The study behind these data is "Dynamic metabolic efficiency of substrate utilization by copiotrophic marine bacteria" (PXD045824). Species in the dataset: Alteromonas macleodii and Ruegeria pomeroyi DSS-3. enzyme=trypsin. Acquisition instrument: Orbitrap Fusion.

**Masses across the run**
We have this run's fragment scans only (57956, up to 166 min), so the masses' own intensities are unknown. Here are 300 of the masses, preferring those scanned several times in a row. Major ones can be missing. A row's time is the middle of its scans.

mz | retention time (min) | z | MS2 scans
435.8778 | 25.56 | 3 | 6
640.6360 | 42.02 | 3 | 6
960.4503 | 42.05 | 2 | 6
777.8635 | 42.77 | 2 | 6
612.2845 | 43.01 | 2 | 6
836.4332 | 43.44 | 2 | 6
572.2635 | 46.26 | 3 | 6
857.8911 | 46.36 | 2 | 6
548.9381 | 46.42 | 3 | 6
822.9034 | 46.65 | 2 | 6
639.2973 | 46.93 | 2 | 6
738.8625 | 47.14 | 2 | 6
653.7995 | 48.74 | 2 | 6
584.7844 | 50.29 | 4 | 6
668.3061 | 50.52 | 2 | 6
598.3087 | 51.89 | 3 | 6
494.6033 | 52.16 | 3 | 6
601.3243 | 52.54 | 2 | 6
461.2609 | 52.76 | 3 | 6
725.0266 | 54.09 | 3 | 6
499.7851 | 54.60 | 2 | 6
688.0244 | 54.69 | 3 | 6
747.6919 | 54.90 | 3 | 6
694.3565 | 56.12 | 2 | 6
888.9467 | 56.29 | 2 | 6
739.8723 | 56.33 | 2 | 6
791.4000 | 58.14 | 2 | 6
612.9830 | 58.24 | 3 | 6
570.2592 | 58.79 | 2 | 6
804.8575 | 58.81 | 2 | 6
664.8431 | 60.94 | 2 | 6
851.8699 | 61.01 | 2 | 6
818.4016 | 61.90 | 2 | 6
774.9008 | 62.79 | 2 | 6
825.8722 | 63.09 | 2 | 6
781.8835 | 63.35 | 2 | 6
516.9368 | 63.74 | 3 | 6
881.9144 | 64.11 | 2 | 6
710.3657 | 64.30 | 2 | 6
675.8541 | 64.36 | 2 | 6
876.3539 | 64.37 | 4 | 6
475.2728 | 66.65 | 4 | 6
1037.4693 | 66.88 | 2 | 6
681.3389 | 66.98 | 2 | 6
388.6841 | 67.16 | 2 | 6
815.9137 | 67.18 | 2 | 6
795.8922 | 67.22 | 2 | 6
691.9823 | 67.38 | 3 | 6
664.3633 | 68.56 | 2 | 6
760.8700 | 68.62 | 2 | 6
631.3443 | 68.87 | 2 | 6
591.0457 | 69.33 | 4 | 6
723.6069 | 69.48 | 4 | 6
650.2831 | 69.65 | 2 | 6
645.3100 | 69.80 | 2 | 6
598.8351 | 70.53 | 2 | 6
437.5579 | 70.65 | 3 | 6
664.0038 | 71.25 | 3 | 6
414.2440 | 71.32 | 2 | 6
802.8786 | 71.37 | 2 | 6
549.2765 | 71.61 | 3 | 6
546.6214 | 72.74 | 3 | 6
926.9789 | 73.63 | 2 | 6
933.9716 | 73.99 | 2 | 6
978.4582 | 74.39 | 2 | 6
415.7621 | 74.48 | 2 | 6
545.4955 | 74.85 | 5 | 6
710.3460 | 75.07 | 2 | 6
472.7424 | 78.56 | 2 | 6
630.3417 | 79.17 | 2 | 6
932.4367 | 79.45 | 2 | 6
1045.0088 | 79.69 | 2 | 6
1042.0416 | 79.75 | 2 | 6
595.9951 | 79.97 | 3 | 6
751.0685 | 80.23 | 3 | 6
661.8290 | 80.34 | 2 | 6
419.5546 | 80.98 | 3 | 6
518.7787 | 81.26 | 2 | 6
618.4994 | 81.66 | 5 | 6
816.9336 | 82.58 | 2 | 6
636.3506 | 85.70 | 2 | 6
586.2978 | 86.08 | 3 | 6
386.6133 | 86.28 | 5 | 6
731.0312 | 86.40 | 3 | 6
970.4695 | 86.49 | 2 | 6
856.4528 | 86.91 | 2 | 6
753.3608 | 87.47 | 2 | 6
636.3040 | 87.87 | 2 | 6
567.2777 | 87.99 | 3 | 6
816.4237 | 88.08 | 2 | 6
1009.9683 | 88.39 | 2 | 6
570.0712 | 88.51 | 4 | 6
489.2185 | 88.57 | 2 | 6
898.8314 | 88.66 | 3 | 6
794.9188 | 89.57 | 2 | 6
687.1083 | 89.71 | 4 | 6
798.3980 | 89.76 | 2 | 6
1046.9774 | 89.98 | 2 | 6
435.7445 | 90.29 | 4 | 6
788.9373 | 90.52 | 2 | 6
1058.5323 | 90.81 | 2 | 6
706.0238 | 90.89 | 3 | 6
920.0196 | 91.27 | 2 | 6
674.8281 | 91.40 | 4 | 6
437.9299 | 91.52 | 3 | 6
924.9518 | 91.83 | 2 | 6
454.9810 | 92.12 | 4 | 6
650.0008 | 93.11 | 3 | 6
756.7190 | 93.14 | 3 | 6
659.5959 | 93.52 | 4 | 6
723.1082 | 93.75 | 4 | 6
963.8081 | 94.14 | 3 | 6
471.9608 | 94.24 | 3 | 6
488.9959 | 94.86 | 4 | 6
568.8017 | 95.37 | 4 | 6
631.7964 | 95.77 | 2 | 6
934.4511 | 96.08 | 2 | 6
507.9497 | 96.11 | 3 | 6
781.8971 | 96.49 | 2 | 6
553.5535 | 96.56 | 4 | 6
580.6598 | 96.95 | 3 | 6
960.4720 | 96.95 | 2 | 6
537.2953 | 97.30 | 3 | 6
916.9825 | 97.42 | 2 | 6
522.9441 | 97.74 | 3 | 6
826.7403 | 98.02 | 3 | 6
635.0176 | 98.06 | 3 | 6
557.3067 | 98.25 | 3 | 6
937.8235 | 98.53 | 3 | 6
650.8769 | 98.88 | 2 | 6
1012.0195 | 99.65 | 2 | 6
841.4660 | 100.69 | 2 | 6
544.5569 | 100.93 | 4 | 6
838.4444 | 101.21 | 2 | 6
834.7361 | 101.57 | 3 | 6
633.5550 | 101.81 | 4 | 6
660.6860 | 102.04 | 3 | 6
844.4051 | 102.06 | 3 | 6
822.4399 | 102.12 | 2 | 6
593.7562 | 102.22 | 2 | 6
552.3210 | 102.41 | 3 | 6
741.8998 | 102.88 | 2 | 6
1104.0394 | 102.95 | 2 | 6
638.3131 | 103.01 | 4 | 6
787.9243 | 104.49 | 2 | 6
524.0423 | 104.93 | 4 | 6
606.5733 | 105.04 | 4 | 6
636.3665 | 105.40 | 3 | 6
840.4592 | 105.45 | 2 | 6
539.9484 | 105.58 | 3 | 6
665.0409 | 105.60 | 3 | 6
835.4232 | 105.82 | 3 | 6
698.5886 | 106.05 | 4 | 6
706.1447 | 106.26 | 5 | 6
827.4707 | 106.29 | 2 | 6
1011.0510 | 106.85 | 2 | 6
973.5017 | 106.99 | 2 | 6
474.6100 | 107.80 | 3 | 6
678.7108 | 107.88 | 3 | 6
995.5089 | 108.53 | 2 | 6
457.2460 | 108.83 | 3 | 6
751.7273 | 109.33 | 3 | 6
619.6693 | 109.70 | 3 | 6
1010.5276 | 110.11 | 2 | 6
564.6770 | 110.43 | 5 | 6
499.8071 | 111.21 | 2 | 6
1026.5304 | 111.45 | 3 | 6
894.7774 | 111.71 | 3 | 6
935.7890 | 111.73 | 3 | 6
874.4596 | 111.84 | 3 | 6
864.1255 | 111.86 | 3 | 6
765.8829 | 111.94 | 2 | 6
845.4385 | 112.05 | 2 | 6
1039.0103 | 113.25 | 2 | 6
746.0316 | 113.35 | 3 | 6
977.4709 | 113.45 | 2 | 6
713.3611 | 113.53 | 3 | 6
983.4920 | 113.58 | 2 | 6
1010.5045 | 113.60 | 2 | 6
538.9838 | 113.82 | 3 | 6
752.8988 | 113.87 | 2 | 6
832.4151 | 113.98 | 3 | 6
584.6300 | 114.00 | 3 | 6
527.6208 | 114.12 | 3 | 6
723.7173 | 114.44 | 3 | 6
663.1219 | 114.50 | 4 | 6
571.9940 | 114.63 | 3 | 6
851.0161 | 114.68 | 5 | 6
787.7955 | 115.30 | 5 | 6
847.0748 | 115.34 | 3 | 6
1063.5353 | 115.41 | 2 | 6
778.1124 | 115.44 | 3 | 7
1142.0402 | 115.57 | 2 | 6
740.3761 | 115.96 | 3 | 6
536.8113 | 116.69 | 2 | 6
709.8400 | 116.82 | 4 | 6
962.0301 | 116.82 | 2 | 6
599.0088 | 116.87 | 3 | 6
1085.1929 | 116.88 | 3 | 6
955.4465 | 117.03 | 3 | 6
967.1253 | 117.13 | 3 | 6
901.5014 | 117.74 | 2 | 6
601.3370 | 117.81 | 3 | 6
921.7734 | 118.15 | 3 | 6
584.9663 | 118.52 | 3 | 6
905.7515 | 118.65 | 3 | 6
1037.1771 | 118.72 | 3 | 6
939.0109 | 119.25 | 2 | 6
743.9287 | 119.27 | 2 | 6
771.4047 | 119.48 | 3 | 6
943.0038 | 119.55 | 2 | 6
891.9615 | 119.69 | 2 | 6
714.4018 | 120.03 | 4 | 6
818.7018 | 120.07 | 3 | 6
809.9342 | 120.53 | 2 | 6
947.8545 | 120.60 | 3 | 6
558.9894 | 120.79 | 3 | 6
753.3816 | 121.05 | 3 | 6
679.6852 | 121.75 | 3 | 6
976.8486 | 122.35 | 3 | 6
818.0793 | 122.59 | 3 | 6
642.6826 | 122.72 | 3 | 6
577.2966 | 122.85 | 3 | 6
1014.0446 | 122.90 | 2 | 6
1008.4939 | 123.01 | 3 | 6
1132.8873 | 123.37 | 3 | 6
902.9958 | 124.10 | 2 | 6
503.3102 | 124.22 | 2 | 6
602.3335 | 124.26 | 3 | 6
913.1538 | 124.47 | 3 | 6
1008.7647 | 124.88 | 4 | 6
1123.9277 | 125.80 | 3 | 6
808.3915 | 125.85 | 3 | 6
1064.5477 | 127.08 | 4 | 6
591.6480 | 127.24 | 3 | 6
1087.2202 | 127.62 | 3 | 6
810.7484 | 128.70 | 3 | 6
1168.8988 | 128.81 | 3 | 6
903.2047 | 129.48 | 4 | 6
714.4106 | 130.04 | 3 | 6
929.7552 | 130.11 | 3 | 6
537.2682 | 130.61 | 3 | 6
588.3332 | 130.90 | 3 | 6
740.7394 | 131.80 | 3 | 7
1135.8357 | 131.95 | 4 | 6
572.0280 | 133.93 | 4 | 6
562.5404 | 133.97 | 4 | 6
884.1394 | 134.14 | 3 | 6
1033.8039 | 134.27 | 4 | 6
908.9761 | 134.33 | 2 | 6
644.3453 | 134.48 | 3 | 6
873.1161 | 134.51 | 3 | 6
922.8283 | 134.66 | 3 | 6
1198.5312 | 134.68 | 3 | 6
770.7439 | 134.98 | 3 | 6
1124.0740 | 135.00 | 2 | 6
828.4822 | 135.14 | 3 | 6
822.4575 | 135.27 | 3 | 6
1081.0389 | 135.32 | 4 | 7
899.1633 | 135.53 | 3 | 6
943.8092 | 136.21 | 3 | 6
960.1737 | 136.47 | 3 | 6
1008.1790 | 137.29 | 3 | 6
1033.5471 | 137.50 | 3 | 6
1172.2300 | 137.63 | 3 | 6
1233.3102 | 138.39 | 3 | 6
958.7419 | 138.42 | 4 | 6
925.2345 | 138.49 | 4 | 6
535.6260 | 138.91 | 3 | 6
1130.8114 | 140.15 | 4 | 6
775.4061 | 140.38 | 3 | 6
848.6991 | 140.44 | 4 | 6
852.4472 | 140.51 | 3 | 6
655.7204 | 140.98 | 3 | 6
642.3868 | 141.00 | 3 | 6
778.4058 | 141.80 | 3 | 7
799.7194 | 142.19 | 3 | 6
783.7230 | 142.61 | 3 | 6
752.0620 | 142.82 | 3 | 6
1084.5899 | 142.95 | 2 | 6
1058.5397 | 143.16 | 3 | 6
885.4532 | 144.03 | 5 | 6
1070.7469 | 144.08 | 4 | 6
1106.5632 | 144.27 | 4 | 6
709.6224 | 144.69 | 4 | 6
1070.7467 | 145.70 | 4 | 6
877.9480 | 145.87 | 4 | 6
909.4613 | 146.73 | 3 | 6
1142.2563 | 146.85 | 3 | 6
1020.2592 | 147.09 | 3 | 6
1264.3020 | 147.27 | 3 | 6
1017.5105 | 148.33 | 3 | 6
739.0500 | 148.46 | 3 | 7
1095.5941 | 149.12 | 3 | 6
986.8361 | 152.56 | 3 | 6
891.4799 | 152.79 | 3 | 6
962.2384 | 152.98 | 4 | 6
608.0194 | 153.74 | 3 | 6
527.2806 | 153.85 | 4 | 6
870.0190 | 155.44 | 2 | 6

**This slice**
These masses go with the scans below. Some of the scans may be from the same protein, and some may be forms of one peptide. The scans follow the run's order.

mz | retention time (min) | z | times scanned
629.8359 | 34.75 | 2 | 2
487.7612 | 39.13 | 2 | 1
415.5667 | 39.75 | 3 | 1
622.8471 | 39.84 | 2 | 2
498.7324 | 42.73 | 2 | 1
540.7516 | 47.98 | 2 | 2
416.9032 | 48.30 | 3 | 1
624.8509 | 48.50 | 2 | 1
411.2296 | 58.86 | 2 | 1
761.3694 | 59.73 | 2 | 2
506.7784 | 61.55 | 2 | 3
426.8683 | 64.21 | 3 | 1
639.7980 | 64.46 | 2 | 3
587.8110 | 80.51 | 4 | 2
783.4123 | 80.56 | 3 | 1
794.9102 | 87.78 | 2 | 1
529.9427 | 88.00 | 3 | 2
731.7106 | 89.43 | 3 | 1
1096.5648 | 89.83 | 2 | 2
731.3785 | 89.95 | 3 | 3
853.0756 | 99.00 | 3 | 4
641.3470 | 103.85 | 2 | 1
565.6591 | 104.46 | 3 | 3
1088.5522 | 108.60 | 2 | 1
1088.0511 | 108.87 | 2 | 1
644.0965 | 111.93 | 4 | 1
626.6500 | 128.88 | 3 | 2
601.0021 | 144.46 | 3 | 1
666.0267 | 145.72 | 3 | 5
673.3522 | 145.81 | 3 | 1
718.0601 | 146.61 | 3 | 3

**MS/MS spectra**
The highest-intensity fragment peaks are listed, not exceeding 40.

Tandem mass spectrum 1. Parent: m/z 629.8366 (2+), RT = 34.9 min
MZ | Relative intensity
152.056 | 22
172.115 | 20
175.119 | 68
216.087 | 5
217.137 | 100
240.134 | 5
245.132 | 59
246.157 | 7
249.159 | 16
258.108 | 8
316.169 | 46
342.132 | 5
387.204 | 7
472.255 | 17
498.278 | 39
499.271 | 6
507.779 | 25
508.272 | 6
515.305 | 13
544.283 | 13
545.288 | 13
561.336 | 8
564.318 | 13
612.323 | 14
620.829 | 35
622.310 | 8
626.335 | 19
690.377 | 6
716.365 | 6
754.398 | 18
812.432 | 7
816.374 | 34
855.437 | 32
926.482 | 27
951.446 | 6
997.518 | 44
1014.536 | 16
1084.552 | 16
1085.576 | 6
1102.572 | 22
Fragment matches:
175.12 → y1 +R
515.31 → y4 +PSR
472.26 → y8²⁺
1014.54 → y9 +A
507.78 → y9²⁺
564.32 → y10²⁺ +L
245.13 → b2 +ML
316.17 → b3 +A
387.20 → b4 +A
1084.55 → b10
498.28 → y4-NH3
626.34 → y5-NH3
754.40 → y6-NH3
855.44 → y7-NH3
926.48 → y8-NH3
997.52 → y9-NH3
499.27 → y9-NH3²⁺
217.14 → a2
620.83 → precursor-H2O²⁺
What it could be:
1. MLAATQQPSRR [almost certain]

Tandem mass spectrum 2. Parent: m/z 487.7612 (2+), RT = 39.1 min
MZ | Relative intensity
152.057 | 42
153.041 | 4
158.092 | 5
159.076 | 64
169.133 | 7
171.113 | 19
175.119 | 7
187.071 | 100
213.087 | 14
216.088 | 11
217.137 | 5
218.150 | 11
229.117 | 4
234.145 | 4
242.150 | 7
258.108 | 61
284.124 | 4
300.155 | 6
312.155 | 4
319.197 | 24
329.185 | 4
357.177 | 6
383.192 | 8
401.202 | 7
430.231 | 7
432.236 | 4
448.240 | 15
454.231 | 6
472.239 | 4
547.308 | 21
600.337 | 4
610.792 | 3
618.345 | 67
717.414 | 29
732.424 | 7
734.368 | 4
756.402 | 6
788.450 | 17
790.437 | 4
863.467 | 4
Fragment matches:
218.15 → y2 +AK
319.20 → y3 +T
448.24 → y4 +E
547.31 → y5 +V
618.35 → y6 +A
717.41 → y7 +V
788.45 → y8 +A
187.07 → b2 +DA
258.11 → b3 +A
357.18 → b4 +V
430.23 → y4-H2O
600.34 → y6-H2O
159.08 → a2
329.19 → a4
171.11 → internal-AV
229.12 → internal-VE
242.15 → internal-AAV
300.16 → internal-AVE
401.20 → internal-AVET
What it could be:
1. DAAVAVETAK [almost certain]

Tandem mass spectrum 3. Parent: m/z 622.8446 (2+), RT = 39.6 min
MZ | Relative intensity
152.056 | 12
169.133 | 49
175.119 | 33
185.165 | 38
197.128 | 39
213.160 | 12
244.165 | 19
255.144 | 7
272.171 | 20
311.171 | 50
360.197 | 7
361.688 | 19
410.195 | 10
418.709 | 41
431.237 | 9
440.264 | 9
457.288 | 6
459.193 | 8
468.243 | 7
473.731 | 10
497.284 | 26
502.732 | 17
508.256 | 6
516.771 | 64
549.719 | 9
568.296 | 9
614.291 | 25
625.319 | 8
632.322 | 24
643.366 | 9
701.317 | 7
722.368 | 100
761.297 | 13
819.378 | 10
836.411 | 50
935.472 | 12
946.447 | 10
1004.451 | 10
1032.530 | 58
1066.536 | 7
Fragment matches:
175.12 → y1 +R
360.20 → y3 +GQ
431.24 → y4 +A
568.30 → y5 +H
625.32 → y6 +G
722.37 → y7 +P
361.69 → y7²⁺
836.41 → y8 +N
418.71 → y8²⁺
935.47 → y9 +V
468.24 → y9²⁺
1032.53 → y10 +P
516.77 → y10²⁺
213.16 → b2 +VI
819.38 → y8-NH3
410.20 → y8-NH3²⁺
508.26 → y10-NH3²⁺
185.17 → a2
169.13 → internal-PV-CO
197.13 → internal-PV
311.17 → internal-PVN
What it could be:
1. VIPVNPGHAGQR [almost certain]

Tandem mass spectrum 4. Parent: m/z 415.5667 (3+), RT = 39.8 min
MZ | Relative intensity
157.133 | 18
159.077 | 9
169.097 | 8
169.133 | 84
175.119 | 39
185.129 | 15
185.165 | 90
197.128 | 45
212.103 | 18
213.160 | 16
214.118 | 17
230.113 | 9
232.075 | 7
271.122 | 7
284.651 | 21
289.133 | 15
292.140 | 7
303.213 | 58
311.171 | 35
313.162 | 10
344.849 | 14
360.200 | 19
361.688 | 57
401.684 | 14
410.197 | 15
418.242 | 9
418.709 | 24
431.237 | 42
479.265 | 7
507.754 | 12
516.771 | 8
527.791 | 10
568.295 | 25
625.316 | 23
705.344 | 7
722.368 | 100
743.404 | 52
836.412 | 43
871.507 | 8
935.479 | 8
Same neutral mass as scan 3, in a different charge state and at about the same time. The peaks in common include that scan's y5, y6, y7, y7²⁺, y8, y8²⁺, y9 and y10²⁺.
Fragment matches:
175.12 → y1 +R
360.20 → y3 +GQ
431.24 → y4 +A
568.30 → y5 +H
284.65 → y5²⁺
625.32 → y6 +G
313.16 → y6²⁺
722.37 → y7 +P
361.69 → y7²⁺
836.41 → y8 +N
418.71 → y8²⁺
935.48 → y9 +V
516.77 → y10²⁺ +P
344.85 → y10³⁺
213.16 → b2 +VI
705.34 → y7-NH3
410.20 → y8-NH3²⁺
185.17 → a2
169.13 → internal-PV-CO
197.13 → internal-PV
212.10 → internal-NP
214.12 → internal-VN
292.14 → internal-PGH
311.17 → internal-PVN
What it could be:
1. VIPVNPGHAGQR [almost certain]

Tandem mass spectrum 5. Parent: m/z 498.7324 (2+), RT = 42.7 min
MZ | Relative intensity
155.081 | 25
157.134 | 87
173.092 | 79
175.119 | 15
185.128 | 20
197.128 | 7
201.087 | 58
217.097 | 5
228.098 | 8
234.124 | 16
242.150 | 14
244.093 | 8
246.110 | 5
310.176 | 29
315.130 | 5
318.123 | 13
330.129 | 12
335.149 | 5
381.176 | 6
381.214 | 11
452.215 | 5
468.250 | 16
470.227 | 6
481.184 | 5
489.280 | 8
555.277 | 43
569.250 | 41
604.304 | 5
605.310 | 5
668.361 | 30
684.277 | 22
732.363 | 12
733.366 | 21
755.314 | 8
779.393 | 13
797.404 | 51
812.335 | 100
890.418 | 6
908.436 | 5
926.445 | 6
Fragment matches:
175.12 → y1 +R
335.15 → y2 +C(cam)
569.25 → y4 +AY
684.28 → y5 +D
755.31 → y6 +A
812.34 → y7 +G
185.13 → b2 +AI
242.15 → b3 +G
318.12 → y2-NH3
481.18 → y3-NH3
157.13 → a2
244.09 → internal-GAD
315.13 → internal-GADA
What it could be:
1. AIGADAYC(cam)R [almost certain]

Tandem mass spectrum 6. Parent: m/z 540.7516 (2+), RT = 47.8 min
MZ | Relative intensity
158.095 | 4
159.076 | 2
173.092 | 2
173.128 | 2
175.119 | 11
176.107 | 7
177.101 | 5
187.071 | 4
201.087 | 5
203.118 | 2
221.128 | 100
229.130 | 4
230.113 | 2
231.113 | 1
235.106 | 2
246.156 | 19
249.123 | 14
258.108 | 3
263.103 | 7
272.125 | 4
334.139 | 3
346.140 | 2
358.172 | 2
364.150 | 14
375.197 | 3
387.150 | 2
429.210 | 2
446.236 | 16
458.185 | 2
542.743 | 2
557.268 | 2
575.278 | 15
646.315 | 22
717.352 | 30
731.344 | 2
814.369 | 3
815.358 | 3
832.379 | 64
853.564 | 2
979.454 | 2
Fragment matches:
175.12 → y1 +R
246.16 → y2 +A
375.20 → y3 +E
446.24 → y4 +A
575.28 → y5 +E
646.32 → y6 +A
717.35 → y7 +A
832.38 → y8 +D
979.45 → y9 +F
249.12 → b2 +TF
364.15 → b3 +D
158.10 → y1-NH3
229.13 → y2-NH3
358.17 → y3-NH3
429.21 → y4-NH3
557.27 → y5-H2O
814.37 → y8-H2O
815.36 → y8-NH3
231.11 → b2-H2O
346.14 → b3-H2O
221.13 → a2
159.08 → internal-DA-CO
173.09 → internal-AE-CO
187.07 → internal-DA
201.09 → internal-AE
235.11 → internal-FD-CO
258.11 → internal-DAA
263.10 → internal-FD
272.13 → internal-AAE
334.14 → internal-FDA
387.15 → internal-DAAE
What it could be:
1. TFDAAEAEAR [almost certain]

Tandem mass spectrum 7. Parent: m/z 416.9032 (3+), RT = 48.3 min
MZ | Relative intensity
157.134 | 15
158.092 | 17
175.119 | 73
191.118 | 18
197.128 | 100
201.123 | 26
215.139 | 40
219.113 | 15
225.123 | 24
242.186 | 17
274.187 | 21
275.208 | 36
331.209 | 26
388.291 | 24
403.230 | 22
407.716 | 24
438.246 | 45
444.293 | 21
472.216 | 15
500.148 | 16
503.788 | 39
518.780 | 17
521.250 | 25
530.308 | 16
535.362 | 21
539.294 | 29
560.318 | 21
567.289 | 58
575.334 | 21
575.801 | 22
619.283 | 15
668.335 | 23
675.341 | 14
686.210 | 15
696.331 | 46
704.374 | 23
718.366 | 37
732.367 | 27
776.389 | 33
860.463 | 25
Fragment matches:
275.21 → y2 +KK
388.29 → y3 +L
535.36 → y4 +F
503.79 → y8²⁺
225.12 → b2-H2O
438.25 → b4-H2O
567.29 → b5-H2O
696.33 → b6-H2O
215.14 → a2
472.22 → internal-GREE
What it could be:
1. ELGREEFLKK [highly likely]

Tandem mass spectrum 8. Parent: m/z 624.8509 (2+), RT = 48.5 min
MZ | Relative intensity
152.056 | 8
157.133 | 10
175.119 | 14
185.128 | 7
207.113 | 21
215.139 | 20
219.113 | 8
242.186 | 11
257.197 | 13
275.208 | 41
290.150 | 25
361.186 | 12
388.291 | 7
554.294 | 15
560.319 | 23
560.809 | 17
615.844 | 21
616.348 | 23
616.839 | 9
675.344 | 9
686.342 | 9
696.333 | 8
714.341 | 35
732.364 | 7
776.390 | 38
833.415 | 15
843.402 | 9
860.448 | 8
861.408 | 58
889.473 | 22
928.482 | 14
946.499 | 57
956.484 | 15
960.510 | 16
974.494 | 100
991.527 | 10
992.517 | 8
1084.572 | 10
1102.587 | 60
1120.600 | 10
Fragment matches:
275.21 → y2 +KK
388.29 → y3 +L
714.34 → b6
861.41 → b7 +F
974.49 → b8 +L
1102.59 → b9 +K
257.20 → y2-H2O
696.33 → b6-H2O
843.40 → b7-H2O
956.48 → b8-H2O
1084.57 → b9-H2O
215.14 → a2
686.34 → a6
833.42 → a7
946.50 → a8
615.84 → precursor-H2O²⁺
242.19 → internal-LK
616.35 → precursor-H2O²⁺ iso1
What it could be:
1. ELGREEFLKK [almost certain]

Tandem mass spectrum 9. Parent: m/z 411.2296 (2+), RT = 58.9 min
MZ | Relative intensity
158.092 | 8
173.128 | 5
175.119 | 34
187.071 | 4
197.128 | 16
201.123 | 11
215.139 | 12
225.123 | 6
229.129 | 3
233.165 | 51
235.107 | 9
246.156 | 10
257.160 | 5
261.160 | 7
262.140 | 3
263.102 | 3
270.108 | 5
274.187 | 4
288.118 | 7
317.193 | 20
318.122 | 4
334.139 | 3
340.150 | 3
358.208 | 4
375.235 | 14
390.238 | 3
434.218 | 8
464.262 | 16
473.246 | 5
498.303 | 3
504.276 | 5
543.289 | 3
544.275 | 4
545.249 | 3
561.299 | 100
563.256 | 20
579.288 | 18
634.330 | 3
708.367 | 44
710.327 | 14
Fragment matches:
175.12 → y1 +R
274.19 → y2 +V
375.24 → y3 +T
504.28 → y4 +E
561.30 → y5 +G
708.37 → y6 +F
261.16 → b2 +LF
158.09 → y1-NH3
257.16 → y2-NH3
358.21 → y3-NH3
543.29 → y5-H2O
544.28 → y5-NH3
233.17 → a2
173.13 → internal-TV-CO
187.07 → internal-GE
201.12 → internal-TV
270.11 → internal-GET-H2O
288.12 → internal-GET
334.14 → internal-FGE
What it could be:
1. LFGETVR [almost certain]

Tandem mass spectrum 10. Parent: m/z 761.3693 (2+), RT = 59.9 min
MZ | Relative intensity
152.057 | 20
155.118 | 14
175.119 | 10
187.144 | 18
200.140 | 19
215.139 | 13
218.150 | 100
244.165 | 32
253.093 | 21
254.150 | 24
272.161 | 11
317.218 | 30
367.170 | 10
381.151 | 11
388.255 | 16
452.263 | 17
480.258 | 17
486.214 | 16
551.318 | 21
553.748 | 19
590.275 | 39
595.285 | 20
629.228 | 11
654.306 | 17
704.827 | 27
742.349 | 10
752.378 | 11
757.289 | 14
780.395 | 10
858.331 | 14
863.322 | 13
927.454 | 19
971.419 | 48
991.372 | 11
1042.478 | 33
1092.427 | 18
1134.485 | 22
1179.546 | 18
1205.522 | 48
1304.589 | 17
Fragment matches:
218.15 → y2 +AK
317.22 → y3 +V
388.26 → y4 +A
551.32 → y5 +Y
780.40 → y7 +ND
927.45 → y8 +F
1042.48 → y9 +D
1179.55 → y10 +H
590.28 → y10²⁺
654.31 → y12²⁺ +GA
704.83 → y13²⁺ +T
215.14 → b2 +IT
272.16 → b3 +G
480.26 → b5 +AH
595.29 → b6 +D
742.35 → b7 +F
971.42 → b9 +ND
486.21 → b9²⁺
1134.49 → b10 +Y
1205.52 → b11 +A
1304.59 → b12 +V
200.14 → y2-H2O
254.15 → b3-H2O
187.14 → a2
244.17 → a3
452.26 → a5
253.09 → internal-HD
367.17 → internal-TGAH
381.15 → internal-GAHD
What it could be:
1. ITGAHDFNDYAVAK [almost certain]

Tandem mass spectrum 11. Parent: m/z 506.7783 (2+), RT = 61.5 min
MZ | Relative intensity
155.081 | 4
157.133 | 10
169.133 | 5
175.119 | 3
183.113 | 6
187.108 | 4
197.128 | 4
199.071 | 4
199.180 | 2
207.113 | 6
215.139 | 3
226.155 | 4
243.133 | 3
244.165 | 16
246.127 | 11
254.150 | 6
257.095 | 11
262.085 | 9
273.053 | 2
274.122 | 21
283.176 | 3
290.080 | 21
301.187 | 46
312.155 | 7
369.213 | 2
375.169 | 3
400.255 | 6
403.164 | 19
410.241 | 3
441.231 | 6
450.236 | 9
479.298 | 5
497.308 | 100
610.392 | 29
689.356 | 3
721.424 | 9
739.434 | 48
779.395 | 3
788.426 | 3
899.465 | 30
Fragment matches:
244.17 → y2 +PK
301.19 → y3 +G
400.26 → y4 +V
497.31 → y5 +P
610.39 → y6 +I
739.43 → y7 +E
899.47 → y8 +C(cam)
450.24 → y8²⁺
274.12 → b2 +LC(cam)
403.16 → b3 +E
226.16 → y2-H2O
283.18 → y3-H2O
721.42 → y7-H2O
441.23 → y8-H2O²⁺
246.13 → a2
375.17 → a3
155.08 → internal-GP
169.13 → internal-PV-CO
197.13 → internal-PV
215.14 → internal-EI-CO
243.13 → internal-EI
254.15 → internal-PVG
262.09 → internal-C(cam)E-CO
290.08 → internal-C(cam)E
What it could be:
1. LC(cam)EIPVGPK [almost certain]

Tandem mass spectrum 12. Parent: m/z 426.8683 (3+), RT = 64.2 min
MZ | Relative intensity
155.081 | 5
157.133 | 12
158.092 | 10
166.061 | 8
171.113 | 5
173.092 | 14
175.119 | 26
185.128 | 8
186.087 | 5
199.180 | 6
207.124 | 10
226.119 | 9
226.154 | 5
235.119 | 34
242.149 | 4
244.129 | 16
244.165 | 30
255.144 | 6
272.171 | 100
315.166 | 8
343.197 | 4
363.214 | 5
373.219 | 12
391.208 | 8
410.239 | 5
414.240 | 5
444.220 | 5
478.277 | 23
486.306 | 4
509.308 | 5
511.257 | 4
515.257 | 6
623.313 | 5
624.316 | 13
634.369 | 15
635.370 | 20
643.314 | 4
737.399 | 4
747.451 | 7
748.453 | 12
Fragment matches:
175.12 → y1 +R
272.17 → y2 +P
444.22 → y4 +GD
515.26 → y5 +A
643.31 → y7 +GA
186.09 → b2 +NA
255.14 → y2-NH3
158.09 → a2
What it could be:
1. NAFTMAGAAGDPR [almost certain]

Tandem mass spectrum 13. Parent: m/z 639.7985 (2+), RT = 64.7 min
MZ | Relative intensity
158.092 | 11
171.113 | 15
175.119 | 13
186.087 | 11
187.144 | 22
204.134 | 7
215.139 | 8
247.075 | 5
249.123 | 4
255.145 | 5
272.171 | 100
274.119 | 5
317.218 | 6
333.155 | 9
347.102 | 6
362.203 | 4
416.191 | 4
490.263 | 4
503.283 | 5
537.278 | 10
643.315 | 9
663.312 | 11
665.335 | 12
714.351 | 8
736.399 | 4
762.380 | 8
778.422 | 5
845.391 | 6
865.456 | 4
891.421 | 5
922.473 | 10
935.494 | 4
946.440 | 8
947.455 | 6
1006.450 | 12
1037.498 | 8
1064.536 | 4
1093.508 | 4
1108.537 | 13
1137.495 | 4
The same neutral mass as scan 12, at another charge. The peaks in common include scan 12's b2, y1, y2 and y7.
Fragment matches:
175.12 → y1 +R
272.17 → y2 +P
643.32 → y7
714.35 → y8 +A
845.39 → y9 +M
946.44 → y10 +T
1093.51 → y11 +F
186.09 → b2 +NA
333.16 → b3 +F
255.15 → y2-NH3
416.19 → b4-H2O
158.09 → a2
249.12 → internal-FT
What it could be:
1. NAFTMAGAAGDPR [almost certain]

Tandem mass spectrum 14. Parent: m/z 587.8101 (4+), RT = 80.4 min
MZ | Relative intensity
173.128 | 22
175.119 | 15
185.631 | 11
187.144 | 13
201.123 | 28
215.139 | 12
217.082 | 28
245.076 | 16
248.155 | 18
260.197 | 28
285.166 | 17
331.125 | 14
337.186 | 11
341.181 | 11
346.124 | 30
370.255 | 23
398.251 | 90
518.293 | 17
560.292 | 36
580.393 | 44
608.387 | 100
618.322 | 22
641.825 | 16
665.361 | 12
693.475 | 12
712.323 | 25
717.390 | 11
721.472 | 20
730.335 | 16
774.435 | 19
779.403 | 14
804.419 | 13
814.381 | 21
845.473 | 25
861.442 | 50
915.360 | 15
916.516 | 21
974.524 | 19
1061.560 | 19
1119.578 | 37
Fragment matches:
518.29 → y6
665.36 → y7 +F
779.40 → y8 +N
1119.58 → y11 +PDK
560.29 → y11²⁺
641.83 → y12²⁺ +Y
814.38 → y15²⁺ +TDE
285.17 → b2 +RQ
398.25 → b3 +I
248.16 → b4²⁺ +P
608.39 → b5 +I
721.47 → b6 +I
370.26 → a3
580.39 → a5
693.48 → a6
187.14 → internal-IT-CO
215.14 → internal-IT
217.08 → internal-TD
245.08 → internal-DE
341.18 → internal-PDK
346.12 → internal-TDE
What it could be:
1. RQIPIITDEYPDKNFGSGAVK [almost certain]

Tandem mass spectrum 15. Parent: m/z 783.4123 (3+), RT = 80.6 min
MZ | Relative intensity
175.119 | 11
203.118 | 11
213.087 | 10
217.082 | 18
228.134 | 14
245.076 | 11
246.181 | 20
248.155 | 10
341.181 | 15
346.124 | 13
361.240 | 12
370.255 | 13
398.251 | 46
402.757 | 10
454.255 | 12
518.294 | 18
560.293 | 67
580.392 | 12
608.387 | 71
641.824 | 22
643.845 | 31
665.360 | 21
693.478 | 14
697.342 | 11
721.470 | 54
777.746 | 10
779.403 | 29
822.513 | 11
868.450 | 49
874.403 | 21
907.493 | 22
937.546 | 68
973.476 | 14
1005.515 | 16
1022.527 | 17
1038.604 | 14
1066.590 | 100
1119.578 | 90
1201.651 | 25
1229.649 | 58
Same neutral mass as scan 14, in a different charge state and at about the same time. Recurring here: scan 14's b5, b6, y6, y7, y8, y11, y11²⁺ and y12²⁺.
Fragment matches:
246.18 → y2 +VK
518.29 → y6
665.36 → y7 +F
779.40 → y8 +N
907.49 → y9 +K
454.26 → y9²⁺
1022.53 → y10 +D
1119.58 → y11 +P
560.29 → y11²⁺
641.82 → y12²⁺ +Y
398.25 → b3 +RQI
248.16 → b4²⁺ +P
608.39 → b5 +I
721.47 → b6 +I
361.24 → b6²⁺
822.51 → b7 +T
937.55 → b8 +D
1066.59 → b9 +E
1229.65 → b10 +Y
697.34 → y13-H2O²⁺
402.76 → b7-H2O²⁺
370.26 → a3
580.39 → a5
693.48 → a6
1201.65 → a10
213.09 → internal-PD
217.08 → internal-TD
228.13 → internal-GAV
245.08 → internal-DE
341.18 → internal-PDK
346.12 → internal-TDE
What it could be:
1. RQIPIITDEYPDKNFGSGAVK [almost certain]

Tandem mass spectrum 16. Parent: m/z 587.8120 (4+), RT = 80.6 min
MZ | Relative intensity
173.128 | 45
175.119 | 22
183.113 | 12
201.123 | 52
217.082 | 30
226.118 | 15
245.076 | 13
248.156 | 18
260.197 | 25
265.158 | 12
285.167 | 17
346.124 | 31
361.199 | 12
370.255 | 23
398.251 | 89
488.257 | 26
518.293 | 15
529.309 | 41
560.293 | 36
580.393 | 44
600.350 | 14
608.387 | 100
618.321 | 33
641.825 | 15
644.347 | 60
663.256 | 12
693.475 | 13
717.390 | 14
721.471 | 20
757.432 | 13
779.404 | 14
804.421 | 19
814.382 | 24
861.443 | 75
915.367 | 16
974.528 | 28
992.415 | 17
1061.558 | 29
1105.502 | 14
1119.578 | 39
The same neutral mass as scan 15, in a different charge state and at about the same time. Shared peaks include that scan's b4²⁺, b5, b6, y6, y8, y11, y11²⁺ and y12²⁺.
Fragment matches:
518.29 → y6
779.40 → y8 +NF
1119.58 → y11 +PDK
560.29 → y11²⁺
641.83 → y12²⁺ +Y
814.38 → y15²⁺ +TDE
285.17 → b2 +RQ
398.25 → b3 +I
248.16 → b4²⁺ +P
608.39 → b5 +I
721.47 → b6 +I
370.26 → a3
580.39 → a5
693.48 → a6
346.12 → internal-TDE
What it could be:
1. RQIPIITDEYPDKNFGSGAVK [highly likely]

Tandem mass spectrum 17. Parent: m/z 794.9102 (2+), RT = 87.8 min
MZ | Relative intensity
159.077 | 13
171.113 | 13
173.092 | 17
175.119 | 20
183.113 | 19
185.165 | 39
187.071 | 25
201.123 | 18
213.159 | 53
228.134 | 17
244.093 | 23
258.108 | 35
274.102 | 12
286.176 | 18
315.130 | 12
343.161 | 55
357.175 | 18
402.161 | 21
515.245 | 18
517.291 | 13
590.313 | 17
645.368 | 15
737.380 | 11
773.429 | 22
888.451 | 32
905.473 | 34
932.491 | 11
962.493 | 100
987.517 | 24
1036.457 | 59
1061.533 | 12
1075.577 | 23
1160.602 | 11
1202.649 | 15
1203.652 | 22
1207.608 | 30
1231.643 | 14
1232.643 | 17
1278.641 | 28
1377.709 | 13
Fragment matches:
175.12 → y1 +R
517.29 → y4 +WVG
932.49 → y8
1061.53 → y9 +E
1160.60 → y10 +V
1231.64 → y11 +A
187.07 → b2 +DA
258.11 → b3 +A
357.18 → b4 +V
159.08 → a2
1232.64 → y11 iso1
What it could be:
1. DAAVAVETAKDWVGR selected as M+1 [almost certain]

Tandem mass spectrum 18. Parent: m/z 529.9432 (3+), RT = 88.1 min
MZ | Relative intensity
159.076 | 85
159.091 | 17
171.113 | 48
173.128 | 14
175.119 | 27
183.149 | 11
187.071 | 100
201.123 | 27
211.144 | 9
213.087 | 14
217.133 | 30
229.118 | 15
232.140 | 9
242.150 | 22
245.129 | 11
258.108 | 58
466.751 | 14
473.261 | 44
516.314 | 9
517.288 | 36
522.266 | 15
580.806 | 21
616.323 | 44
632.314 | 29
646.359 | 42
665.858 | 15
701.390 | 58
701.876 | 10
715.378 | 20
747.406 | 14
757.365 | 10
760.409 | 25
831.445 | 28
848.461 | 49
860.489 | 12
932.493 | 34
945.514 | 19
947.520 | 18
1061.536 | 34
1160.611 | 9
Compared with scan 2, the neutral mass is about 613.30 Da heavier. The peaks in common include that scan's b2 and b3. Moved by the same mass: scan 2's y2 to 831.45 (y7 here), y3 to 932.49 (y8 here), y4 to 1061.54 (y9 here), y5 to 1160.61 (y10 here).
Fragment matches:
175.12 → y1 +R
232.14 → y2 +G
517.29 → y4 +WV
632.31 → y5 +D
760.41 → y6 +K
831.45 → y7 +A
932.49 → y8 +T
466.75 → y8²⁺
1061.54 → y9 +E
1160.61 → y10 +V
580.81 → y10²⁺
616.32 → y11²⁺ +A
665.86 → y12²⁺ +V
187.07 → b2 +DA
258.11 → b3 +A
757.37 → b8
522.27 → y9-H2O²⁺
159.08 → a2
171.11 → internal-AV
201.12 → internal-VE-CO
229.12 → internal-VE
242.15 → internal-AAV
159.09 → imm W
What it could be:
1. DAAVAVETAKDWVGR [almost certain]
Further peaks fit a co-eluting peptide: IPFGQLVER (2+), giving b2 211.14, y4 516.31, y6 701.39, y7 848.46, y8 945.51

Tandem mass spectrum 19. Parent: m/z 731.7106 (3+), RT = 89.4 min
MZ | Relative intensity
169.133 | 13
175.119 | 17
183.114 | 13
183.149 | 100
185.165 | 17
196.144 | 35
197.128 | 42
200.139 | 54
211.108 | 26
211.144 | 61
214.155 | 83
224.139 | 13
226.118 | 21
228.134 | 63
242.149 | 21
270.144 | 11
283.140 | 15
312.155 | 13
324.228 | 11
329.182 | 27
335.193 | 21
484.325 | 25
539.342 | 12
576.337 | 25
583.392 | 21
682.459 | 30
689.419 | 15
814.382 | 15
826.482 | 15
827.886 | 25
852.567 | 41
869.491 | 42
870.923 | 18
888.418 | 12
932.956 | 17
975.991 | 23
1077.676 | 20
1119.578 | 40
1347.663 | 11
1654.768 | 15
Fragment matches:
1119.58 → y11
814.38 → y15²⁺
870.92 → y16²⁺ +I
975.99 → y18²⁺ +PI
242.15 → b2 +QI
224.14 → b2-H2O
214.16 → a2
What it could be:
1. QIPIITDEYPDKNFGSGAVK selected as M+1 [about even]

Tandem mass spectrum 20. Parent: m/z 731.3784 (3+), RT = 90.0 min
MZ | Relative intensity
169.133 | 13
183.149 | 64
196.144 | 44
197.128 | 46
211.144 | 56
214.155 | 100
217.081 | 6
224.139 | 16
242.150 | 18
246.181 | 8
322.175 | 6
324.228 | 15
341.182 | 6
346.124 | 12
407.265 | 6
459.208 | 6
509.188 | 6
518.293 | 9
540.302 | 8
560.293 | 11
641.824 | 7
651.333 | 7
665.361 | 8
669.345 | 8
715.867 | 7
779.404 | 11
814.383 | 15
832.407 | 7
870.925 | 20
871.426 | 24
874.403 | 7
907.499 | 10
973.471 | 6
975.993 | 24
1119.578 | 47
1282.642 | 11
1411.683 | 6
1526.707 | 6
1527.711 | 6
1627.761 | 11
Compared with scan 14, this peptide measures about 156.10 Da lighter. Shared peaks include scan 14's y6, y7, y8, y11, y11²⁺, y12²⁺ and y15²⁺. Shifted by that mass: that scan's b3 to 242.15 (b2 here).
Fragment matches:
246.18 → y2 +VK
518.29 → y6
665.36 → y7 +F
779.40 → y8 +N
907.50 → y9 +K
1119.58 → y11 +PD
560.29 → y11²⁺
1282.64 → y12 +Y
641.82 → y12²⁺
1411.68 → y13 +E
1526.71 → y14 +D
1627.76 → y15 +T
814.38 → y15²⁺
870.93 → y16²⁺ +I
975.99 → y18²⁺ +PI
242.15 → b2 +QI
224.14 → b2-H2O
322.18 → b3-NH3
214.16 → a2
183.15 → internal-IP-CO
211.14 → internal-IP
217.08 → internal-TD
324.23 → internal-IPI
341.18 → internal-PDK
346.12 → internal-TDE
459.21 → internal-ITDE
509.19 → internal-TDEY
540.30 → internal-PIITD
669.35 → internal-PIITDE
871.43 → y16²⁺ iso1
1527.71 → y14 iso1
What it could be:
1. QIPIITDEYPDKNFGSGAVK [almost certain]

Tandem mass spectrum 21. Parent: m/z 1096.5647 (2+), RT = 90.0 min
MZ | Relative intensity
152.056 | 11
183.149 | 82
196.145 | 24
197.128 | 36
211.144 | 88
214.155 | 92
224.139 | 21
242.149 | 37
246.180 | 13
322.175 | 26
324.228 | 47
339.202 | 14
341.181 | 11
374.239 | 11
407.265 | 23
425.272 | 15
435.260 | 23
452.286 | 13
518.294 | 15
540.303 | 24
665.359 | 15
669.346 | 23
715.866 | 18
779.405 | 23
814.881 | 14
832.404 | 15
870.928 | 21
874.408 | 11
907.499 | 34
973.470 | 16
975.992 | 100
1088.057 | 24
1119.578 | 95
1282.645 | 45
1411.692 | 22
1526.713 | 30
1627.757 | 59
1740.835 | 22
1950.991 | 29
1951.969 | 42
Same neutral mass as scan 20, in a different charge state and at about the same time. Shared peaks include scan 20's y9, y11, y12, y13, y14, y15, y16²⁺ and y18²⁺.
Fragment matches:
246.18 → y2 +VK
374.24 → y4 +GA
518.29 → y6 +GS
665.36 → y7 +F
779.41 → y8 +N
907.50 → y9 +K
1119.58 → y11 +PD
1282.65 → y12 +Y
1411.69 → y13 +E
1526.71 → y14 +D
1627.76 → y15 +T
1740.84 → y16 +I
870.93 → y16²⁺
1950.99 → y18 +PI
975.99 → y18²⁺
242.15 → b2 +QI
339.20 → b3 +P
452.29 → b4 +I
224.14 → b2-H2O
322.18 → b3-NH3
435.26 → b4-NH3
214.16 → a2
1088.06 → precursor-NH3²⁺
183.15 → internal-IP-CO
211.14 → internal-IP
324.23 → internal-IPI
341.18 → internal-PDK
425.27 → internal-PIIT
540.30 → internal-PIITD
669.35 → internal-PIITDE
What it could be:
1. QIPIITDEYPDKNFGSGAVK [almost certain]

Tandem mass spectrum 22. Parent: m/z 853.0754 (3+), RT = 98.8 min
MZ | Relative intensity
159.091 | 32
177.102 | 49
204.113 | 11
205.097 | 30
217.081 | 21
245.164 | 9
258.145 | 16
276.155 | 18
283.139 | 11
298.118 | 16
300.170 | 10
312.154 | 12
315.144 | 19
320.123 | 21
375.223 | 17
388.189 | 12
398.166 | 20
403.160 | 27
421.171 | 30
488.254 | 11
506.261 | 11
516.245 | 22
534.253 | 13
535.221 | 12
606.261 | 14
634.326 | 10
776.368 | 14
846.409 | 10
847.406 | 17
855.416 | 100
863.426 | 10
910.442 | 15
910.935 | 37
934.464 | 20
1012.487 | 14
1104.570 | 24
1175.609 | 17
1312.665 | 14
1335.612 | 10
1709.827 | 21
Fragment matches:
276.16 → y2 +EK
375.22 → y3 +V
634.33 → y5 +MQ
863.43 → y7 +TQ
934.46 → y8 +A
1104.57 → y10 +GI
1175.61 → y11 +A
1312.67 → y12 +H
1709.83 → y16
855.42 → y16²⁺
1012.49 → y18²⁺ +WQ
205.10 → b2 +GF
320.12 → b3 +D
421.17 → b4 +T
534.25 → b5 +L
258.15 → y2-H2O
846.41 → y7-NH3
910.44 → y17-H2O²⁺
910.94 → y17-NH3²⁺
403.16 → b4-H2O
516.25 → b5-H2O
177.10 → a2
506.26 → a5
847.41 → precursor-NH3³⁺
217.08 → internal-DT
283.14 → internal-QPG
300.17 → internal-LW
315.14 → internal-WQ
398.17 → internal-PGQD
535.22 → internal-PGQDH
606.26 → internal-PGQDHA
159.09 → imm W
What it could be:
1. GFDTLWQPGQDHAGIATQMQVEK [almost certain]

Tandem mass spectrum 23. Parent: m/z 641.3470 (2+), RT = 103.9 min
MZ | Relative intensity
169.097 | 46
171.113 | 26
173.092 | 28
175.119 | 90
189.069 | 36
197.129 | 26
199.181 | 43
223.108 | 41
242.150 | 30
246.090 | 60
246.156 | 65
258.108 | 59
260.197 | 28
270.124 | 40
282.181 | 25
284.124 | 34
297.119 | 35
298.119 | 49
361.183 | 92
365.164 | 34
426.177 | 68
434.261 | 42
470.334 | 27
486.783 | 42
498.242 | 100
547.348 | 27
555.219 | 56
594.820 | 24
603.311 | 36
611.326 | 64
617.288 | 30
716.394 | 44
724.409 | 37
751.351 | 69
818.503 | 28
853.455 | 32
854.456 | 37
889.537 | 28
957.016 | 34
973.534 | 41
Fragment matches:
260.20 → y2 +KL
434.26 → y4 +SS
547.35 → y5 +I
818.50 → y8 +TGI
889.54 → y9 +A
189.07 → b2 +MG
246.09 → b3 +G
What it could be:
1. MGGFATGIISSKL [highly likely]
Further peaks fit a co-eluting peptide: AHEALGGDTVGSLLELDAR (3+), giving y1 175.12, y2 246.16, y3 361.18, y5 603.31, y6 716.39, y9 973.53

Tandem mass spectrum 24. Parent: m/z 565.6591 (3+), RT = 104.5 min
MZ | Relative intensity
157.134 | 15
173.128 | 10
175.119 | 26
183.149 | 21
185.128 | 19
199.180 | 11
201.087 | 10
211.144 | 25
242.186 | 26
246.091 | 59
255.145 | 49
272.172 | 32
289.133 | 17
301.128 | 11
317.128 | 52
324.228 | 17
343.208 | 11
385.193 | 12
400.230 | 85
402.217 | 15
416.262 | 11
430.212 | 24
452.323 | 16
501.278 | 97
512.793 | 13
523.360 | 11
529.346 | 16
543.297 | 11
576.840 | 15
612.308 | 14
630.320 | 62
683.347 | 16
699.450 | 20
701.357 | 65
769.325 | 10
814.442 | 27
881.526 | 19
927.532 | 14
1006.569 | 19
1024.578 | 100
Fragment matches:
175.12 → y1 +R
272.17 → y2 +P
343.21 → y3 +A
400.23 → y4 +G
501.28 → y5 +T
630.32 → y6 +E
701.36 → y7 +A
814.44 → y8 +L
927.53 → y9 +L
1024.58 → y10 +P
512.79 → y10²⁺
576.84 → y11²⁺ +K
246.09 → b3 +GGM
317.13 → b4 +A
430.21 → b5 +I
543.30 → b6 +L
881.53 → b9 +KPL
255.15 → y2-NH3
612.31 → y6-H2O
683.35 → y7-H2O
1006.57 → y10-H2O
289.13 → a4
402.22 → a5
157.13 → internal-AI-CO
183.15 → internal-PL-CO
185.13 → internal-AI
201.09 → internal-AE
211.14 → internal-PL
242.19 → internal-LK
324.23 → internal-PLL
452.32 → internal-ILKP
What it could be:
1. GGMAILKPLLAETGAPR [almost certain]
Further peaks fit a co-eluting peptide: HYPDAQGPMGLLAAVR (3+), giving b2 301.13, y4 416.26, y5 529.35, y7 699.45, b7 769.33

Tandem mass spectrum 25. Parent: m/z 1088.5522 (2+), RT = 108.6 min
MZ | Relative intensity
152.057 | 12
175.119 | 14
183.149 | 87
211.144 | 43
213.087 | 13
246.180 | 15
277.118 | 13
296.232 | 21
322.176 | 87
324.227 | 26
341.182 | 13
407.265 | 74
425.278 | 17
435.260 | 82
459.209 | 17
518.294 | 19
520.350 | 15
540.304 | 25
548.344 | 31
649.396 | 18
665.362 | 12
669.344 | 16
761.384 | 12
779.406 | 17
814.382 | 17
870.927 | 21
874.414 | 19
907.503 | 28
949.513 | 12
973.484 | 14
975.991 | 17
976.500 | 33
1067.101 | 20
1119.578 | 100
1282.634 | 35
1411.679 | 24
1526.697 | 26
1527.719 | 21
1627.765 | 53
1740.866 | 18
Fragment matches:
246.18 → y2 +VK
518.29 → y6
665.36 → y7 +F
322.18 → b3 +(pyro)-QIP
435.26 → b4 +I
548.34 → b5 +I
649.40 → b6 +T
407.27 → a4
520.35 → a5
324.23 → internal-IPI
341.18 → internal-PDK
425.28 → internal-PIIT
459.21 → internal-ITDE
540.30 → internal-PIITD
669.34 → internal-PIITDE
What it could be:
1. (pyro)-QIPIITDEYPDKDFGSGAVK [highly likely]

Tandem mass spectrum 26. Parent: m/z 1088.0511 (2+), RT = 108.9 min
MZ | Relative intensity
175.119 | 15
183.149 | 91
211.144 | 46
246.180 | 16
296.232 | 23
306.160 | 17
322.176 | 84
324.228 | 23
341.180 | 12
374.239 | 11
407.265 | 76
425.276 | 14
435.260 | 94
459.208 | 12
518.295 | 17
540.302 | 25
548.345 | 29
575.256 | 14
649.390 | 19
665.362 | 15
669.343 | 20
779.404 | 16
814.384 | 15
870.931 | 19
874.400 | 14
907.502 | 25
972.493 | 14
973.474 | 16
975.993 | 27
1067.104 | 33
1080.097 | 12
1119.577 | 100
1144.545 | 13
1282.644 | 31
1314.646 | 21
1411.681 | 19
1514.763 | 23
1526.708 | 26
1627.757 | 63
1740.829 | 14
Against scan 20, the neutral mass is about 17.03 Da lighter. The peaks in common include scan 20's y11, y12, y13, y14, y15, y15²⁺, y16²⁺ and y18²⁺.
Fragment matches:
246.18 → y2 +VK
374.24 → y4 +GA
518.30 → y6 +GS
665.36 → y7 +F
779.40 → y8 +N
907.50 → y9 +K
1119.58 → y11 +PD
1282.64 → y12 +Y
1411.68 → y13 +E
1526.71 → y14 +D
1627.76 → y15 +T
814.38 → y15²⁺
1740.83 → y16 +I
870.93 → y16²⁺
975.99 → y18²⁺ +PI
322.18 → b3 +(pyro)-QIP
435.26 → b4 +I
548.35 → b5 +I
649.39 → b6 +T
407.27 → a4
183.15 → internal-IP-CO
211.14 → internal-IP
324.23 → internal-IPI
341.18 → internal-PDK
425.28 → internal-PIIT
459.21 → internal-ITDE
540.30 → internal-PIITD
669.34 → internal-PIITDE
What it could be:
1. (pyro)-QIPIITDEYPDKNFGSGAVK [almost certain]

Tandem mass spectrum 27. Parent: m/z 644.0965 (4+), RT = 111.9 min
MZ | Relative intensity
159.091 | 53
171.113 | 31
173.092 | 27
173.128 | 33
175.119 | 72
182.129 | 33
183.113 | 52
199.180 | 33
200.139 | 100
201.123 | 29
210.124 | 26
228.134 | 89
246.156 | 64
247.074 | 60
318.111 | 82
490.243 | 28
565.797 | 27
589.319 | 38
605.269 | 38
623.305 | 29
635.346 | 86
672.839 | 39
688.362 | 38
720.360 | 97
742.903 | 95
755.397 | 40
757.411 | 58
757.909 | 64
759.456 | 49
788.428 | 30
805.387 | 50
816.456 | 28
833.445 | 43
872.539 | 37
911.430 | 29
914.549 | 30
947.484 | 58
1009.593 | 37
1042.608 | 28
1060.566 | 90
Fragment matches: nothing assigned
What it could be: unassigned

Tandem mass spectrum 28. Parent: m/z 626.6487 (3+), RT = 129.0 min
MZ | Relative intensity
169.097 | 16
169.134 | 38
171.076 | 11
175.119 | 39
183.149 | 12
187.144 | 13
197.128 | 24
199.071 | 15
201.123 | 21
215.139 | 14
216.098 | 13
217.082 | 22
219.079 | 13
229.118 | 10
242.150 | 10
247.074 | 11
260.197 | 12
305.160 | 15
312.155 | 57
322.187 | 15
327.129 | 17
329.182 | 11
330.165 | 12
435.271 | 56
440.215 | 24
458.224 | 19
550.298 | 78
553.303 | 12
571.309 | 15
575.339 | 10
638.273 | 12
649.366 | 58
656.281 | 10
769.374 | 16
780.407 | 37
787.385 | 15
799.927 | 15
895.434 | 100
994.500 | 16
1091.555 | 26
Fragment matches:
175.12 → y1 +R
322.19 → y2 +F
435.27 → y3 +I
550.30 → y4 +D
649.37 → y5 +V
780.41 → y6 +M
895.43 → y7 +D
994.50 → y8 +V
1091.56 → y9 +P
242.15 → b3 +AGL
329.18 → b4 +S
458.22 → b5 +E
571.31 → b6 +I
787.39 → b8 +SE
305.16 → y2-NH3
440.22 → b5-H2O
553.30 → b6-H2O
769.37 → b8-H2O
169.13 → internal-PV-CO
197.13 → internal-PV
199.07 → internal-SE-H2O
201.12 → internal-LS
217.08 → internal-SE
219.08 → internal-DM-CO
229.12 → internal-DI
247.07 → internal-DM
312.16 → internal-PVD
330.17 → internal-LSE
What it could be:
1. AGLSEISEPVDMVDIFR [almost certain]

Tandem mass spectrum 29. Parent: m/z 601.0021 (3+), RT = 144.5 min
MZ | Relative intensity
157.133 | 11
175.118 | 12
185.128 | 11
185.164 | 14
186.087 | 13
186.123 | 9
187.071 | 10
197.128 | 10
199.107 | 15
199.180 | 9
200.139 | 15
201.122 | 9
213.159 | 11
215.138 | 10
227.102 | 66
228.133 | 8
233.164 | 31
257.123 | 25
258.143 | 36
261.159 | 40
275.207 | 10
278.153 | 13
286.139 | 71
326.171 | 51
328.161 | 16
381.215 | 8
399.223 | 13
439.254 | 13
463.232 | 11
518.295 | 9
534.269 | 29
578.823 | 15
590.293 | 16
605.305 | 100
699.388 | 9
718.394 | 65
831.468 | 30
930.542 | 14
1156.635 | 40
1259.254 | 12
Fragment matches:
278.15 → y2 +MK
463.23 → y4 +NA
534.27 → y5 +A
605.31 → y6 +A
718.39 → y7 +L
831.47 → y8 +L
930.54 → y9 +V
1156.64 → y11 +PE
578.82 → y11²⁺
286.14 → b3 +DGI
399.22 → b4 +L
381.22 → b4-H2O
258.14 → a3
157.13 → internal-LA-CO
185.13 → internal-LA
185.16 → internal-VL-CO
186.09 → internal-AN
197.13 → internal-VP
199.11 → internal-PE-CO
213.16 → internal-VL
227.10 → internal-PE
233.16 → internal-LF-CO
257.12 → internal-AAN
261.16 → internal-LF
326.17 → internal-VPE
328.16 → internal-AANA
439.25 → internal-PEVL
What it could be:
1. DGILFVPEVLLAANAMK [almost certain]

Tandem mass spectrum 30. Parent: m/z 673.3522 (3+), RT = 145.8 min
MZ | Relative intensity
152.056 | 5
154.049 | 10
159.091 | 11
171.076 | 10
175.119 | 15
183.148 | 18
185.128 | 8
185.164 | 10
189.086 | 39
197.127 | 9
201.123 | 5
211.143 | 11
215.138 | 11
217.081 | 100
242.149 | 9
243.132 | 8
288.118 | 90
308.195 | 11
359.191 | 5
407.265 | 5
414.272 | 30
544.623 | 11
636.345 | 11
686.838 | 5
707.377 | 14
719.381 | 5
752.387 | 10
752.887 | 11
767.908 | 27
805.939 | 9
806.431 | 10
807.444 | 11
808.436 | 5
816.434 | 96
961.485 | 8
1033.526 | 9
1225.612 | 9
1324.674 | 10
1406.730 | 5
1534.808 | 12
Fragment matches:
414.27 → y4
1225.61 → y11
1324.67 → y12 +V
719.38 → y13²⁺ +I
1534.81 → y14 +P
767.91 → y14²⁺
816.43 → y15²⁺ +P
217.08 → b2 +SE
288.12 → b3 +A
189.09 → a2
183.15 → internal-PI-CO
185.13 → internal-AL
197.13 → internal-VP
211.14 → internal-PI
215.14 → internal-LE-CO
243.13 → internal-LE
308.20 → internal-PPI
407.27 → internal-VPPI
What it could be:
1. SEAVPPIVEEALEAFPGLK, carrying a sodium ion in place of a proton (+21.982 Da) at an undetermined site [about even]

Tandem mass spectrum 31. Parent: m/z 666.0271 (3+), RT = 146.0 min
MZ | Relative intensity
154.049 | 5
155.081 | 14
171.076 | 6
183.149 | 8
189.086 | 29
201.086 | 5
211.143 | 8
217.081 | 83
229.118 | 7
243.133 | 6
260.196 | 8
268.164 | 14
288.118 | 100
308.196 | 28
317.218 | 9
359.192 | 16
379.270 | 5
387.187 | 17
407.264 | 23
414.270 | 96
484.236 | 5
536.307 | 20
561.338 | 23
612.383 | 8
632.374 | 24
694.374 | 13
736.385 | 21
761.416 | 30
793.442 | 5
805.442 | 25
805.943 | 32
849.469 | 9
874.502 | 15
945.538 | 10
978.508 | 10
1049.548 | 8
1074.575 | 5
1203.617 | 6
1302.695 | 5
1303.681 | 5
Fragment matches:
260.20 → y2 +LK
317.22 → y3 +G
414.27 → y4 +P
561.34 → y5 +F
632.37 → y6 +A
761.42 → y7 +E
874.50 → y8 +L
945.54 → y9 +A
1074.58 → y10 +E
1203.62 → y11 +E
1302.70 → y12 +V
805.44 → y15²⁺ +PPI
217.08 → b2 +SE
288.12 → b3 +A
387.19 → b4 +V
484.24 → b5 +P
694.37 → b7 +PI
793.44 → b8 +V
189.09 → a2
359.19 → a4
155.08 → internal-PG
183.15 → internal-PI-CO
201.09 → internal-EA
211.14 → internal-PI
229.12 → internal-VE
243.13 → internal-LE
268.16 → internal-AVP
308.20 → internal-PPI
407.26 → internal-VPPI
536.31 → internal-PPIVE
805.94 → y15²⁺ iso1
What it could be:
1. SEAVPPIVEEALEAFPGLK [almost certain]

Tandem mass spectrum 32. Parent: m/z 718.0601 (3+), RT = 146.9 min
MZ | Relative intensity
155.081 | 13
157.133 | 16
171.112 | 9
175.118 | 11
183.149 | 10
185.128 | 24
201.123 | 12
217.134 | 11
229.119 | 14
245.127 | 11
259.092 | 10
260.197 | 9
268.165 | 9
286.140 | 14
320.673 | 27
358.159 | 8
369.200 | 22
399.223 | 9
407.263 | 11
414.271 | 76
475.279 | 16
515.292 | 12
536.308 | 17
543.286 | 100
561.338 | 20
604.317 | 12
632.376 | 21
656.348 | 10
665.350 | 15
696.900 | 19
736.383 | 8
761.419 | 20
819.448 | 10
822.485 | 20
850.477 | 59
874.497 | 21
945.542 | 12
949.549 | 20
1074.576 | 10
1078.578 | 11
Against scan 31, the neutral mass is about 156.10 Da heavier. Shared peaks include that scan's y2, y4, y5, y6, y7, y8, y9 and y10. Shifted by that mass: that scan's b4 to 543.29 (b5 here), b7 to 850.48 (b8 here), b8 to 949.55 (b9 here).
Fragment matches:
260.20 → y2 +LK
414.27 → y4 +PG
561.34 → y5 +F
632.38 → y6 +A
761.42 → y7 +E
874.50 → y8 +L
945.54 → y9 +A
1074.58 → y10 +E
543.29 → b5
320.67 → b6²⁺ +P
369.20 → b7²⁺ +P
850.48 → b8 +I
949.55 → b9 +V
475.28 → b9²⁺
1078.58 → b10 +E
604.32 → b11²⁺ +E
515.29 → a5
822.49 → a8
155.08 → internal-PG
157.13 → internal-AL-CO
171.11 → internal-AV
185.13 → internal-AL
201.12 → internal-VE-CO
217.13 → internal-FP-CO
229.12 → internal-VE
245.13 → internal-FP
259.09 → internal-EE
268.17 → internal-AVP
358.16 → internal-VEE
407.26 → internal-VPPI
536.31 → internal-PPIVE
665.35 → internal-PPIVEE
What it could be:
1. RSEAVPPIVEEALEAFPGLK [almost certain]

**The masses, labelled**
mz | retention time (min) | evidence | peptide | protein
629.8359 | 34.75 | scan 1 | MLAATQQPSRR | valS
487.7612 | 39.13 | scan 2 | DAAVAVETAK | Corrinoid methyltransferase protein, putative (Q5LRG8)
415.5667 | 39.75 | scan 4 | VIPVNPGHAGQR | CoA-binding domain protein (Q5LUA2)
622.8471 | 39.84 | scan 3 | VIPVNPGHAGQR | CoA-binding domain protein (Q5LUA2)
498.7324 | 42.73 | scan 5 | AIGADAYC(cam)R | Corrinoid methyltransferase protein, putative (Q5LRG8)
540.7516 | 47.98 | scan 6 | TFDAAEAEAR | valS
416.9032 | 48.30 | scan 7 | ELGREEFLKK | valS
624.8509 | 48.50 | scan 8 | ELGREEFLKK | valS
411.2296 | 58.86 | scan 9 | LFGETVR | CoA-binding domain protein (Q5LUA2)
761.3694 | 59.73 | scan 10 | ITGAHDFNDYAVAK | valS
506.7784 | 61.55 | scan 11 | LC(cam)EIPVGPK | valS
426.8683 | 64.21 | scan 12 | NAFTMAGAAGDPR | valS
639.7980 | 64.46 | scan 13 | NAFTMAGAAGDPR | valS
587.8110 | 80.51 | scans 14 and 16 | RQIPIITDEYPDKNFGSGAVK | valS
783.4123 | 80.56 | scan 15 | RQIPIITDEYPDKNFGSGAVK | valS
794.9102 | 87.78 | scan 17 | DAAVAVETAKDWVGR selected as M+1 | Corrinoid methyltransferase protein, putative (Q5LRG8)
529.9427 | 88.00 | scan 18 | DAAVAVETAKDWVGR | Corrinoid methyltransferase protein, putative (Q5LRG8)
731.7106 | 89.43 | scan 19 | QIPIITDEYPDKNFGSGAVK selected as M+1 (uncertain) | valS, if the peptide is right
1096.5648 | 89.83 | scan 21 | QIPIITDEYPDKNFGSGAVK | valS
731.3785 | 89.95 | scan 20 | QIPIITDEYPDKNFGSGAVK | valS
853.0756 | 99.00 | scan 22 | GFDTLWQPGQDHAGIATQMQVEK | valS
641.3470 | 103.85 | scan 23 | MGGFATGIISSKL | CoA-binding domain protein (Q5LUA2)
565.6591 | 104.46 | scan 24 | GGMAILKPLLAETGAPR | Corrinoid methyltransferase protein, putative (Q5LRG8)
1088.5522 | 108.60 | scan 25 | (pyro)-QIPIITDEYPDKDFGSGAVK | valS (or a close relative)
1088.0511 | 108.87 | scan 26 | (pyro)-QIPIITDEYPDKNFGSGAVK | valS
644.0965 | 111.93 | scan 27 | unknown | -
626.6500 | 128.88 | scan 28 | AGLSEISEPVDMVDIFR | CoA-binding domain protein (Q5LUA2)
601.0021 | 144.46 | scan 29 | DGILFVPEVLLAANAMK | Corrinoid methyltransferase protein, putative (Q5LRG8)
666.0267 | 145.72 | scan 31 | SEAVPPIVEEALEAFPGLK | CoA-binding domain protein (Q5LUA2)
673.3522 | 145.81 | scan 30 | SEAVPPIVEEALEAFPGLK, carrying a sodium ion in place of a proton (+21.982 Da) at an undetermined site (only a guess) | CoA-binding domain protein (Q5LUA2), if the peptide is right
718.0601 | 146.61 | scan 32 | RSEAVPPIVEEALEAFPGLK | CoA-binding domain protein (Q5LUA2)

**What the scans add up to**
- Scans 1, 6, 7, 8, 10, 11, 12, 13, 14, 15, 16, 20, 21, 22, 25 and 26: 10 peptides of Valine--tRNA ligase (valS, Q5LP30). These scans cover residues 6-15, 73-116, 144-156, 278-286 and 290-324 of its 1020 residues. 1 of the peptides could also come from a close relative. Scan 19 may belong here too.
- Scans 2, 5, 17, 18, 24 and 29: 5 peptides of Corrinoid methyltransferase protein, putative (SPO2160, Q5LRG8). These scans cover residues 68-101 and 202-225 of its 232 residues.
- Scans 3, 4, 9, 23, 28, 31 and 32: 6 peptides of CoA-binding domain protein (SPO1153, Q5LUA2). These scans cover residues 48-103 and 146-158 of its 158 residues. Scan 30 may belong here too.